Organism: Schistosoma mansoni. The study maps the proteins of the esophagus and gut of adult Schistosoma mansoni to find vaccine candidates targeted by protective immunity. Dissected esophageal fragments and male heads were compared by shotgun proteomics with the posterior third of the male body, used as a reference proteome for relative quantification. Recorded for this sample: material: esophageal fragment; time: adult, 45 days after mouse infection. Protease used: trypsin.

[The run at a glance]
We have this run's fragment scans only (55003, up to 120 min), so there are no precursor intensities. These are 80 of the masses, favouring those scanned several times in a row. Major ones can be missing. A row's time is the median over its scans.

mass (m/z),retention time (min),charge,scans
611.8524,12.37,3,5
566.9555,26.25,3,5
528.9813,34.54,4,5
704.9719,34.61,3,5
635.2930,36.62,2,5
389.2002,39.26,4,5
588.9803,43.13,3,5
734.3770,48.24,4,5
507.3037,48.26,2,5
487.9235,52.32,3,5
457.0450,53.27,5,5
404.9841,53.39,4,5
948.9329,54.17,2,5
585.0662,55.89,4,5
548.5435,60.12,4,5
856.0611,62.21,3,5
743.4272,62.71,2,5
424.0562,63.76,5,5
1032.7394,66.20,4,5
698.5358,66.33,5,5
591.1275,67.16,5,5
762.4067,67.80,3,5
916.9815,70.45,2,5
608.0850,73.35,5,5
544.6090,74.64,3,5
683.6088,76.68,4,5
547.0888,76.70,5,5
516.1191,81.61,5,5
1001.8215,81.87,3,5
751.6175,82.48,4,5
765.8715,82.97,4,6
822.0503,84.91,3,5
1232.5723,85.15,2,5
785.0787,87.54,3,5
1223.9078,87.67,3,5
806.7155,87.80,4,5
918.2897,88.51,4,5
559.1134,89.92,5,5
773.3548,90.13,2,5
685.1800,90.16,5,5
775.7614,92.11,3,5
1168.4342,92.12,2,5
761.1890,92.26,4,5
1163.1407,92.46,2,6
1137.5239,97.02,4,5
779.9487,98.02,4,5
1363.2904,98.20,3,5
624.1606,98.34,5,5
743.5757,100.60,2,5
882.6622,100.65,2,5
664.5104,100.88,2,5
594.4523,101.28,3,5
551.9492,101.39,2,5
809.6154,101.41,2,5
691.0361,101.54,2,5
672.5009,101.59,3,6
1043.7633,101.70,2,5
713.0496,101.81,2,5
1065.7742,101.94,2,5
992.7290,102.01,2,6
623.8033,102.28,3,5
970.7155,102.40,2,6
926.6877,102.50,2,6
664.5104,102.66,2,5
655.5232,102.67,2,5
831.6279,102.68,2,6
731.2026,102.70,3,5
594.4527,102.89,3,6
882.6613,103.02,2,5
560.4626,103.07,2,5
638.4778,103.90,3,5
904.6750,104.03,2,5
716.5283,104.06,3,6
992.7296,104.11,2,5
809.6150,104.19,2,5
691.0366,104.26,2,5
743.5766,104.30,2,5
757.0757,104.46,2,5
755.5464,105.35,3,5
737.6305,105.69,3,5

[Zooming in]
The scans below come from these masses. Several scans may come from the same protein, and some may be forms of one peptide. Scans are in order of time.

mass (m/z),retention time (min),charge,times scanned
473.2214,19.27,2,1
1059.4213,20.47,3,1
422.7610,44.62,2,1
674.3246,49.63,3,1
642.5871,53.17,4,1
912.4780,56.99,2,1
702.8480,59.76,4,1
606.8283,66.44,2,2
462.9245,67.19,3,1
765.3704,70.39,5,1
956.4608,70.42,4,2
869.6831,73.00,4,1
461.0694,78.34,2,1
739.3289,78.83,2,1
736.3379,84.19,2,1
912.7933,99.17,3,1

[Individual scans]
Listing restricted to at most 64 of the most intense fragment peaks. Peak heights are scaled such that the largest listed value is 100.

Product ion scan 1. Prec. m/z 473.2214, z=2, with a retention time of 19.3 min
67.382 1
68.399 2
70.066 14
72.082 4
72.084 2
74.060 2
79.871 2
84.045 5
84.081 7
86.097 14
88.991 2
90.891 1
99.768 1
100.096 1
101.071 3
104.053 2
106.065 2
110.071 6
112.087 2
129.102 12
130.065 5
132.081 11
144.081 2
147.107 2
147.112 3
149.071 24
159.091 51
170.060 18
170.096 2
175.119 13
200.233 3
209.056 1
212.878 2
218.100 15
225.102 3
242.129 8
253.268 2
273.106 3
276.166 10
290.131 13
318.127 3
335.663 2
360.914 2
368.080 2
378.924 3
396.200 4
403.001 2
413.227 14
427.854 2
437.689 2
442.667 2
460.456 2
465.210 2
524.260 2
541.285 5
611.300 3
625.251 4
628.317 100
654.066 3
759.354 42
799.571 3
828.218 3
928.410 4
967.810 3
Ion assignments: imm. T = 74.06 | imm. Q-NH3 = 84.05 | imm. Q = 101.07 | imm. M = 104.05 | imm. H = 110.07 | imm. R-NH3 = 112.09 | imm. W = 159.09 | y1+ = 175.12 | y2+ = 276.17 | a2+ = 290.13 | b2+ = 318.13 | y3-NH3+ = 396.20 | y3+ = 413.23 | y4-NH3+ = 524.26 | y4+ = 541.29 | y5+ = 628.32 | y6+ = 759.35
Likeliest peptide: WMSQHTR
Estimated confidence: 99%
Protein: Putative platelet-activating factor acetylhydrolase ib (A0A3Q0KHP9)

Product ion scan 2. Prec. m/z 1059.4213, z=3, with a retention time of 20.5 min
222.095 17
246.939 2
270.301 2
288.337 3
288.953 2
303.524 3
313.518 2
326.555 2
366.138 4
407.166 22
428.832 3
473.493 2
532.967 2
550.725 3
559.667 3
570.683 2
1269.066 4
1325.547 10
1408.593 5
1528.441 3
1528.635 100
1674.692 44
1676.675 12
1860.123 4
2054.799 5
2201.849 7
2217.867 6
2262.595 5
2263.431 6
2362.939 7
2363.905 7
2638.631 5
Ion assignments: no ion series assigned
Likeliest peptide: not identified

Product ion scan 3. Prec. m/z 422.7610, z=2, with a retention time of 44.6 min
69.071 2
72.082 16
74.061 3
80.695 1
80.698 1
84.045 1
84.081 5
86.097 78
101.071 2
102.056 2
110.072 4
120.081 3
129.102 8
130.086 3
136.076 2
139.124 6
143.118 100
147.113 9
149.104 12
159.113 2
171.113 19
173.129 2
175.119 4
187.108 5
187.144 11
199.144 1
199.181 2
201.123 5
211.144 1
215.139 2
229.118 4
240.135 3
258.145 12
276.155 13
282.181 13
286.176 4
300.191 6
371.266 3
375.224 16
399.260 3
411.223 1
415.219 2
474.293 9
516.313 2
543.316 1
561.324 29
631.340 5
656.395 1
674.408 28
Ion assignments: imm. V = 72.08 | imm. E-H2O = 84.05 | imm. K-NH3 = 84.08 | imm. L/I = 86.10 | imm. E = 102.06 | y1-H2O+ = 129.10 | y1-NH3+ = 130.09 | a2+ = 143.12 | y1+ = 147.11 | int SV-CO = 159.11 | b2+ = 171.11 | int LS-CO = 173.13 | int SV = 187.11 | int VV = 199.14 | int LS = 201.12 | int VE = 229.12 | y2-H2O+ = 258.15 | y2+ = 276.16 | int LSV-H2O = 282.18 | int SVV = 286.18 | int LSV = 300.19 | y3+ = 375.22 | int LSVV = 399.26 | int SVVE = 415.22 | y4+ = 474.29 | y5-H2O+ = 543.32 | y5+ = 561.32 | y6-H2O+ = 656.40 | y6+ = 674.41
Likeliest peptide: GILSVVEK
Estimated confidence: 99%
Protein: Putative platelet-activating factor acetylhydrolase ib (A0A3Q0KHP9)

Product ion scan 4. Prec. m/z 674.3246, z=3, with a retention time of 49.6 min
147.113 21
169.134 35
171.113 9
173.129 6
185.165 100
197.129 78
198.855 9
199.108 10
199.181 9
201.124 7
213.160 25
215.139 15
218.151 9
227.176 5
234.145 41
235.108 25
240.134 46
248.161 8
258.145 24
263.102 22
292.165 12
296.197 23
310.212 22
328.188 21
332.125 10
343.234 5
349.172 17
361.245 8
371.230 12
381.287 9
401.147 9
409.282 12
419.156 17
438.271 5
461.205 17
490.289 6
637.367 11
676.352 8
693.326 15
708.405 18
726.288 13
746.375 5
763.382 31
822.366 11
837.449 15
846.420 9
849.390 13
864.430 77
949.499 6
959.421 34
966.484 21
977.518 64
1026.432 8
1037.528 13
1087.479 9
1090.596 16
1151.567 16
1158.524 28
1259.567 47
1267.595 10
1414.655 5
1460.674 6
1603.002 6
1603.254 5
Ion assignments: y1+ = 147.11 | a2+ = 185.17 | b2+ = 213.16 | y2+ = 234.15 | y5-H2O++ = 258.15 | b3+ = 328.19 | y3+ = 349.17 | y6+ = 693.33 | y7+ = 822.37 | y8+ = 959.42 | y9+ = 1087.48 | y10+ = 1158.52 | y11+ = 1259.57
Likeliest peptide: VIDFSSITAQHEC(+57.02)AIDSK
Estimated confidence: 99%
Protein: Ig-like domain-containing protein (A0A5K4ECL2)
Probably co-isolated: GTVLLTSADELTK (2+), giving y2+ = 248.16 | y3+ = 361.25 | b4+ = 371.23 | y4+ = 490.29 | y6+ = 676.35 | y7+ = 763.38 | y8+ = 864.43 | y9+ = 977.52 | y10+ = 1090.60

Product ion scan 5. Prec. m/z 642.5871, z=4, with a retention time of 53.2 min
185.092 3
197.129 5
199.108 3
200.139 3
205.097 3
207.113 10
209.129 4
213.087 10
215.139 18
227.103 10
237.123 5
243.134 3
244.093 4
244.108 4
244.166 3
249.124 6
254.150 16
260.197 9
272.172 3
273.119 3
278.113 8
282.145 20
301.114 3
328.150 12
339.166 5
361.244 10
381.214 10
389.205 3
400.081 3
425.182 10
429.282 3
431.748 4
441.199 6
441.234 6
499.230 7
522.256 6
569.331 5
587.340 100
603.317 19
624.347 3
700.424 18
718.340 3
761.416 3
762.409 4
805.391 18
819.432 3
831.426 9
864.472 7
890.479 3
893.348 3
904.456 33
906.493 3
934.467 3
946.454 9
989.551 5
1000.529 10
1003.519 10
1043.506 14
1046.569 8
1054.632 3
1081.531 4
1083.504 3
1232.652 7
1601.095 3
Ion assignments: y2+ = 260.20 | int TGN = 273.12 | int GNE = 301.11 | int PET = 328.15 | y3+ = 361.24 | b7++ = 389.21 | int IPET = 441.23 | y5-H2O+ = 569.33 | y5+ = 587.34 | y6+ = 700.42 | b8+ = 890.48 | b9+ = 989.55 | y9+ = 1000.53 | b10+ = 1046.57 | b11+ = 1232.65
Likeliest peptide: KVNPSHNIVGWYATGNEIPETLK
Estimated confidence: 90%
Protein: Eukaryotic translation initiation factor 3 subunit 5 (M67 family) (A0A3Q0KI52)

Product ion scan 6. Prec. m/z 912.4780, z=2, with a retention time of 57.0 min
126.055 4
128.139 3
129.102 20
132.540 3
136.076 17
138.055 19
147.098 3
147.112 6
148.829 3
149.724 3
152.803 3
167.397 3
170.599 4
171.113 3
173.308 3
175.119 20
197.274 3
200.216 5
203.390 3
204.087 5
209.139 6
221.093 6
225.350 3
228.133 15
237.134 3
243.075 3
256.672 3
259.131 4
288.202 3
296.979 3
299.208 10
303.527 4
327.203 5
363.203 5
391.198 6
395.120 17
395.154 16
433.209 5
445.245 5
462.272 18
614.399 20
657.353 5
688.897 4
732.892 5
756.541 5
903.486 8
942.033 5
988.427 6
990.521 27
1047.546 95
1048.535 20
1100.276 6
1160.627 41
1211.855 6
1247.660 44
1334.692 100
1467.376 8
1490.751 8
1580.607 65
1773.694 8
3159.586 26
Ion assignments: imm. Y = 136.08 | int GL = 171.11 | y1+ = 175.12 | b2+ = 221.09 | int VQ = 228.13 | y2+ = 288.20 | int VVQ = 327.20 | a4+ = 363.20 | b4+ = 391.20 | y5+ = 614.40 | y8+ = 903.49 | y9+ = 990.52 | y10+ = 1047.55 | y11+ = 1160.63 | y12+ = 1247.66 | y13+ = 1334.69
Likeliest peptide: YGLGVSSLGSSSDVVQIR
Estimated confidence: 99%
Protein: Putative dead box ATP-dependent RNA helicase (A0A3Q0KSW8)

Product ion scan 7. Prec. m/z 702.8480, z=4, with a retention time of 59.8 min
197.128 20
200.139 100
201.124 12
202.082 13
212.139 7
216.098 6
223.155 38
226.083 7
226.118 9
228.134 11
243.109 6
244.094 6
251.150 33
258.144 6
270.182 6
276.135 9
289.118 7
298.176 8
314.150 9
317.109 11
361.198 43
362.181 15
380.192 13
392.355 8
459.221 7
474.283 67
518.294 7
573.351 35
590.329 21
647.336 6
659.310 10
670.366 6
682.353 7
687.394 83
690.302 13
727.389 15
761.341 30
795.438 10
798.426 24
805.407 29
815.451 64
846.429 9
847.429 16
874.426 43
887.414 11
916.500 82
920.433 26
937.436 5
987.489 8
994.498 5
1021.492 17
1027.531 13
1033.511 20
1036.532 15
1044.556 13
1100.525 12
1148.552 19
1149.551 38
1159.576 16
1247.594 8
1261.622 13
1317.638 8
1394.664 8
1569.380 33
Ion assignments: int SI = 201.12 | int SN = 202.08 | int DQ-CO = 216.10 | a2+ = 223.16 | int QN = 243.11 | int DQ = 244.09 | b2+ = 251.15 | int SND = 317.11 | y2+ = 361.20 | b3-H2O+ = 362.18 | b3+ = 380.19 | y3+ = 474.28 | y4+ = 573.35 | b5+ = 590.33 | b11-NH3++ = 659.31 | y5-NH3+ = 670.37 | y5+ = 687.39 | b6+ = 727.39 | y6-NH3+ = 798.43 | y6+ = 815.45 | b7+ = 887.41 | y7+ = 916.50 | b16-H2O++ = 937.44 | y8-NH3+ = 1027.53 | y8+ = 1044.56 | b9+ = 1100.53 | y9+ = 1159.58 | b10+ = 1247.59
Likeliest peptide: HIEPLHC(+57.02)VNFSISNDQTQNVLWR as its M+1 isotope
Estimated confidence: 95%
Protein: Putative platelet-activating factor acetylhydrolase ib (A0A3Q0KHP9)

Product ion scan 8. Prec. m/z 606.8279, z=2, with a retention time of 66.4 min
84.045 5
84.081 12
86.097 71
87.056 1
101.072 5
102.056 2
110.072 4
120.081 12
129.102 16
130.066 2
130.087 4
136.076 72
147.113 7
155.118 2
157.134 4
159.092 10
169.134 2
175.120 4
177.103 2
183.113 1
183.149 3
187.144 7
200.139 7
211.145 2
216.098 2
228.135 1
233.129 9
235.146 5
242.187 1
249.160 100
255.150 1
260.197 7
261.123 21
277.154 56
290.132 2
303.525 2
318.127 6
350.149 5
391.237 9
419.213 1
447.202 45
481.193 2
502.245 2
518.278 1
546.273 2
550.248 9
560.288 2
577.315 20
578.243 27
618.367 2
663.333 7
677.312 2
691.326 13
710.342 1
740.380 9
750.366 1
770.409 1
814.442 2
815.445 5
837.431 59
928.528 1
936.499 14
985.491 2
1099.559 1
Ion assignments: imm. K-NH3 = 84.08 | imm. L/I = 86.10 | y1-H2O+ = 129.10 | y1-NH3+ = 130.09 | imm. Y = 136.08 | y1+ = 147.11 | imm. W = 159.09 | int PY-CO = 233.13 | y2-H2O+ = 242.19 | a2+ = 249.16 | y2+ = 260.20 | int PY = 261.12 | b2+ = 277.15 | int WM-CO = 290.13 | int WM = 318.13 | int YW = 350.15 | y3+ = 391.24 | int PYW = 447.20 | int YWM = 481.19 | int VPYW = 546.27 | y4-NH3+ = 560.29 | y4+ = 577.32 | int PYWM = 578.24 | int PYWML = 691.33 | y5+ = 740.38 | y6+ = 837.43 | y7+ = 936.50 | y8+ = 1099.56
Likeliest peptide: IYVPYWMLK
Estimated confidence: 99%
Protein: Putative ubiquitin fusion degradaton protein (A0A3Q0KUV5)

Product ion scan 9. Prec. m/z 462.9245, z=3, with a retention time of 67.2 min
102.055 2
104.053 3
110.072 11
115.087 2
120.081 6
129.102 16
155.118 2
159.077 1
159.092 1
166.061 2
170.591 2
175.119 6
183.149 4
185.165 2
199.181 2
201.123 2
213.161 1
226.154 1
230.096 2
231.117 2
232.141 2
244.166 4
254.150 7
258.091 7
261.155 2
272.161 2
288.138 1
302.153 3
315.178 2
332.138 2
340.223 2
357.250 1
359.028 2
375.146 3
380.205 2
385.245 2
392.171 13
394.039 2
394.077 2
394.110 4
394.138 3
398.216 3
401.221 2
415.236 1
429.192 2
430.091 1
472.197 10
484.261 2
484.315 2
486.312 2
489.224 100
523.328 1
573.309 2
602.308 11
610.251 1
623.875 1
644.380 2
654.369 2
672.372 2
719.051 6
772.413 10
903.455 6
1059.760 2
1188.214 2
Ion assignments: imm. M = 104.05 | b2+ = 159.08 | y1+ = 175.12 | int IV-CO = 185.17 | int SL = 201.12 | int IV = 213.16 | int PC(+57.02)-CO = 230.10 | int VM = 231.12 | y2+ = 232.14 | a3+ = 244.17 | b3-H2O+ = 254.15 | int PC(+57.02) = 258.09 | b3+ = 272.16 | int VMG = 288.14 | int MGL = 302.15 | a4+ = 357.25 | y3-NH3+ = 375.15 | b4+ = 385.25 | y3+ = 392.17 | int IVMG = 401.22 | int MGLL = 415.24 | y4-NH3+ = 472.20 | int LLPC(+57.02) = 484.26 | b5+ = 484.32 | y4+ = 489.22 | y5+ = 602.31 | a7+ = 644.38 | b7-H2O+ = 654.37 | b7+ = 672.37 | y7+ = 772.41 | y8+ = 903.46
Likeliest peptide: ASLIVMGLLPC(+57.02)GR
Estimated confidence: 99%
Protein: Putative platelet-activating factor acetylhydrolase ib (A0A3Q0KHP9)

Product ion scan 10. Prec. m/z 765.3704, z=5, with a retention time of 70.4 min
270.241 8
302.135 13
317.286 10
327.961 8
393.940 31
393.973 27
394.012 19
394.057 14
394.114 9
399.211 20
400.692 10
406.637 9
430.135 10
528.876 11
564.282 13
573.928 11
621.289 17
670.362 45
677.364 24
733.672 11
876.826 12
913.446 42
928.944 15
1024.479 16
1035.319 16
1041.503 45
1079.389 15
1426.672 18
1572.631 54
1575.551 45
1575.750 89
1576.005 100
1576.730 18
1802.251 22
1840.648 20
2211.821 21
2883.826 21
Ion assignments: y3+ = 399.21 | y6+ = 670.36 | y8+ = 913.45 | y9-NH3+ = 1024.48 | y9+ = 1041.50
Likeliest peptide: LLTEAFTC(+57.02)RPDVTYLNPDWDNFIQQDGTISHR
Estimated confidence: 60%
Alternatives: none of these [40%]
Protein: Putative platelet-activating factor acetylhydrolase ib (A0A3Q0KHP9), if the peptide is right

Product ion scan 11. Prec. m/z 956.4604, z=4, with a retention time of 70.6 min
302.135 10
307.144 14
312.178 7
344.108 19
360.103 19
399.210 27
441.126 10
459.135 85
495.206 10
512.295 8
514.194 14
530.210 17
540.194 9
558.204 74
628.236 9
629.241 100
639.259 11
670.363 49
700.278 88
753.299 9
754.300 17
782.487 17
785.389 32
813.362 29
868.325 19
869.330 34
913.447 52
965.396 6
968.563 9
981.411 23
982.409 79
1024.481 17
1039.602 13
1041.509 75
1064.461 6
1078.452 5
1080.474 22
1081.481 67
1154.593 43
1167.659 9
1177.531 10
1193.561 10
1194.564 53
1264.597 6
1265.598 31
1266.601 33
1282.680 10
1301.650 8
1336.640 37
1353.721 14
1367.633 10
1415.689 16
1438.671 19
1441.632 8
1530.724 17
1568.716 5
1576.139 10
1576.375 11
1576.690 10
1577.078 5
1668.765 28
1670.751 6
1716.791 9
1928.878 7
Ion assignments: int TEA = 302.14 | y2+ = 312.18 | y3+ = 399.21 | y4+ = 512.30 | int PDWD = 514.19 | int PDWDN = 628.24 | y6+ = 670.36 | y7+ = 785.39 | y8+ = 913.45 | y9-NH3+ = 1024.48 | y9+ = 1041.51 | y10+ = 1154.59 | y11+ = 1301.65 | y12+ = 1415.69 | y13+ = 1530.72 | b26-NH3++ = 1568.72 | y14+ = 1716.79 | y16+ = 1928.88
Likeliest peptide: LLTEAFTC(+57.02)RPDVTYLNPDWDNFIQQDGTISHR
Estimated confidence: 90%
Protein: Putative platelet-activating factor acetylhydrolase ib (A0A3Q0KHP9)
Probably co-isolated: TIC(+57.02)ALADGAAWPVQGLIR (2+), giving y7+ = 782.49 | y8+ = 968.56 | y9+ = 1039.60 | y11+ = 1167.66 | y12+ = 1282.68 | y13+ = 1353.72

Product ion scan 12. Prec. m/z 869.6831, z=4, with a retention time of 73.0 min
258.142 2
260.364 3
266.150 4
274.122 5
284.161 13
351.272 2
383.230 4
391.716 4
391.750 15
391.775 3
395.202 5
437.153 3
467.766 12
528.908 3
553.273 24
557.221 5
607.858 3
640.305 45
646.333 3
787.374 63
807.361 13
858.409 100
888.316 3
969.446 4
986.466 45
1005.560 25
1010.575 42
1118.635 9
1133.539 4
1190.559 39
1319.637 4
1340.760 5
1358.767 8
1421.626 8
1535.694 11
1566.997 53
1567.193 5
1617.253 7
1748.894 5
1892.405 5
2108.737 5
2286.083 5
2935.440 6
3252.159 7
Ion assignments: int PSV-H2O = 266.15 | int PSV = 284.16 | int PSVV = 383.23 | y3+ = 395.20 | y5+ = 553.27 | b5+ = 557.22 | y6+ = 640.31 | y7+ = 787.37 | b7+ = 807.36 | y8+ = 858.41 | y9-NH3+ = 969.45 | y9+ = 986.47 | y10+ = 1133.54 | y11+ = 1190.56 | b12+ = 1421.63
Likeliest peptide: (-17.03)-QSDKDLHQIEEDIKIPSVVQGFQAFSGTGYR
Estimated confidence: 90%
Protein: Putative ubiquitin fusion degradaton protein (A0A3Q0KUV5)

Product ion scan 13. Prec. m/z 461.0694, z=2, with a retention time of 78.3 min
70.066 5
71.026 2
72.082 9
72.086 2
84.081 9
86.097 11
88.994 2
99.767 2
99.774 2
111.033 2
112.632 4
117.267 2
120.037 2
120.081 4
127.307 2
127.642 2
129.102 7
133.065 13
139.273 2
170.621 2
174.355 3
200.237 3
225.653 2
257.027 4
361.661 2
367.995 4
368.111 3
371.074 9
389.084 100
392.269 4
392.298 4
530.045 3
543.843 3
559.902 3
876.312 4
Ion assignments: no ion series assigned
Likeliest peptide: unknown

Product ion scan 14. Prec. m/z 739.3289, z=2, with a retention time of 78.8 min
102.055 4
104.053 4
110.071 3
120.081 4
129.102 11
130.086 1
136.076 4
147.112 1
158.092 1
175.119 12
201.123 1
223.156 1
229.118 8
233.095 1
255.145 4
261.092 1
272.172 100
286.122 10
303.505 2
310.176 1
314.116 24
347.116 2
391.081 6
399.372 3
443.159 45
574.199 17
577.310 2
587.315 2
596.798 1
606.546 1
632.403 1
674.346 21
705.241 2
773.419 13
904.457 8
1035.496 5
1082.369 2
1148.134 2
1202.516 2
Ion assignments: imm. E = 102.06 | imm. M = 104.05 | y1-NH3+ = 158.09 | y1+ = 175.12 | int SI = 201.12 | int VE = 229.12 | int EM-CO = 233.10 | y2-NH3+ = 255.15 | int EM = 261.09 | y2+ = 272.17 | a3+ = 286.12 | b3+ = 314.12 | b4+ = 443.16 | b5+ = 574.20 | y5+ = 587.32 | y6+ = 674.35 | b6+ = 705.24 | y7+ = 773.42 | y8+ = 904.46 | y9+ = 1035.50
Likeliest peptide: C(+39.99)AVEMMVSSIDPR
Estimated confidence: 70%
Alternatives: none of these [30%]
Protein: Eukaryotic translation initiation factor 3 subunit 5 (M67 family) (A0A3Q0KI52), if the peptide is right

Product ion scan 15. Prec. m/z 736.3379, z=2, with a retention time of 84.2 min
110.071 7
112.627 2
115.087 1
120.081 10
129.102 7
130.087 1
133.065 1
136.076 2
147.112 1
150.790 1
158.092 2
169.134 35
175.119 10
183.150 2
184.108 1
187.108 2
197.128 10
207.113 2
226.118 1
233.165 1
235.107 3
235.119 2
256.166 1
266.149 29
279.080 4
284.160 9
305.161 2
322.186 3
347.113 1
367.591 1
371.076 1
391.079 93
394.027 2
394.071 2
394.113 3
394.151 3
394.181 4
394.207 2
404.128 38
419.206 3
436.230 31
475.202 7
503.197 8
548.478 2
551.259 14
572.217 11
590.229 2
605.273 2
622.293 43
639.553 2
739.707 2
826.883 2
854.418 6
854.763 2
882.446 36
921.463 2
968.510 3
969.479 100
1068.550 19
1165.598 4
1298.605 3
Ion assignments: imm. F = 120.08 | imm. Y = 136.08 | y1-NH3+ = 158.09 | int PV-CO = 169.13 | y1+ = 175.12 | int VS = 187.11 | int PV = 197.13 | int SF-CO = 207.11 | int SF = 235.11 | int PVS-H2O = 266.15 | a2+ = 279.08 | int PVS = 284.16 | y2-NH3+ = 305.16 | y2+ = 322.19 | b3+ = 404.13 | y3-NH3+ = 419.21 | y3+ = 436.23 | a4+ = 475.20 | b4+ = 503.20 | y4+ = 551.26 | b5-H2O+ = 572.22 | b5+ = 590.23 | y5-NH3+ = 605.27 | y5+ = 622.29 | y7+ = 882.45 | y8+ = 969.48 | y9+ = 1068.55 | y10+ = 1165.60
Likeliest peptide: C(+39.99)YPVSFLADNFR
Estimated confidence: 75%
Alternatives: none of these [25%]
Protein: Putative ubiquitin fusion degradaton protein (A0A3Q0KUV5), if the peptide is right

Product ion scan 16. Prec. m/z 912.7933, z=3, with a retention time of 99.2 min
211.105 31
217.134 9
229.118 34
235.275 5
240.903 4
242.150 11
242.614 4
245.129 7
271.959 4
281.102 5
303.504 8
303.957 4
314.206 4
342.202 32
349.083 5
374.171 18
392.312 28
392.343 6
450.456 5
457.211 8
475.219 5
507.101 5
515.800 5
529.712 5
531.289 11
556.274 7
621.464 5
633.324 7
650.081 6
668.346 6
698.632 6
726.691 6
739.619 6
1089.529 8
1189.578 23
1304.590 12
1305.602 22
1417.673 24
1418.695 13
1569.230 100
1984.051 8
Ion assignments: b2-H2O+ = 211.11 | b2+ = 229.12 | int GLA = 242.15 | a3+ = 314.21 | b3+ = 342.20 | int PFE = 374.17 | int PFET = 475.22 | y5+ = 531.29 | b5+ = 633.32 | y6+ = 668.35 | y10+ = 1189.58 | y11+ = 1304.59 | y12+ = 1417.67
Likeliest peptide: (+42.01)-SVLQYIPFETVIDTSFWHGLADR
Estimated confidence: 90%
Protein: Ubiquitin-like modifier-activating enzyme ATG7 (A0A5K4F609)

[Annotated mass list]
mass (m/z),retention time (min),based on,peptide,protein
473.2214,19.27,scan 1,WMSQHTR,Putative platelet-activating factor acetylhydrolase ib (A0A3Q0KHP9)
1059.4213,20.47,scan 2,not assigned,-
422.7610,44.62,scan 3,GILSVVEK,Putative platelet-activating factor acetylhydrolase ib (A0A3Q0KHP9)
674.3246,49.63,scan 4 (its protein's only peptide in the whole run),VIDFSSITAQHEC(+57.02)AIDSK,Ig-like domain-containing protein (A0A5K4ECL2) (rests on one peptide)
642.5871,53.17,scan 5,KVNPSHNIVGWYATGNEIPETLK,Eukaryotic translation initiation factor 3 subunit 5 (M67 family) (A0A3Q0KI52)
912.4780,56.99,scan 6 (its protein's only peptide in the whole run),YGLGVSSLGSSSDVVQIR,Putative dead box ATP-dependent RNA helicase (A0A3Q0KSW8) (rests on one peptide)
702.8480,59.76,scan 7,HIEPLHC(+57.02)VNFSISNDQTQNVLWR as its M+1 isotope,Putative platelet-activating factor acetylhydrolase ib (A0A3Q0KHP9)
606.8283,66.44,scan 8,IYVPYWMLK,Putative ubiquitin fusion degradaton protein (A0A3Q0KUV5)
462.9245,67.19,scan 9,ASLIVMGLLPC(+57.02)GR,Putative platelet-activating factor acetylhydrolase ib (A0A3Q0KHP9)
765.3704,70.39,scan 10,LLTEAFTC(+57.02)RPDVTYLNPDWDNFIQQDGTISHR (uncertain),"Putative platelet-activating factor acetylhydrolase ib (A0A3Q0KHP9), if the peptide is right"
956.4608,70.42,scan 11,LLTEAFTC(+57.02)RPDVTYLNPDWDNFIQQDGTISHR,Putative platelet-activating factor acetylhydrolase ib (A0A3Q0KHP9)
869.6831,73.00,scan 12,(-17.03)-QSDKDLHQIEEDIKIPSVVQGFQAFSGTGYR,Putative ubiquitin fusion degradaton protein (A0A3Q0KUV5)
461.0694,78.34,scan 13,not assigned,-
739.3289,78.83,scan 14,C(+39.99)AVEMMVSSIDPR (uncertain),"Eukaryotic translation initiation factor 3 subunit 5 (M67 family) (A0A3Q0KI52), if the peptide is right"
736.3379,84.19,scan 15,C(+39.99)YPVSFLADNFR (uncertain),"Putative ubiquitin fusion degradaton protein (A0A3Q0KUV5), if the peptide is right"
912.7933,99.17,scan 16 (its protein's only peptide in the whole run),(+42.01)-SVLQYIPFETVIDTSFWHGLADR,Ubiquitin-like modifier-activating enzyme ATG7 (A0A5K4F609) (rests on one peptide)

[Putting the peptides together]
- Scans 1, 3, 7, 9 and 11: 5 peptides of Putative platelet-activating factor acetylhydrolase ib (A0A3Q0KHP9). These scans cover residues 18-24, 56-78, 111-118, 126-138 and 153-184 of its 228 residues. Scan 10 may belong here too.
- Scans 8 and 12: 2 peptides of Putative ubiquitin fusion degradaton protein (A0A3Q0KUV5). These scans cover residues 85-93 and 201-231 of its 304 residues. Scan 15 may belong here too.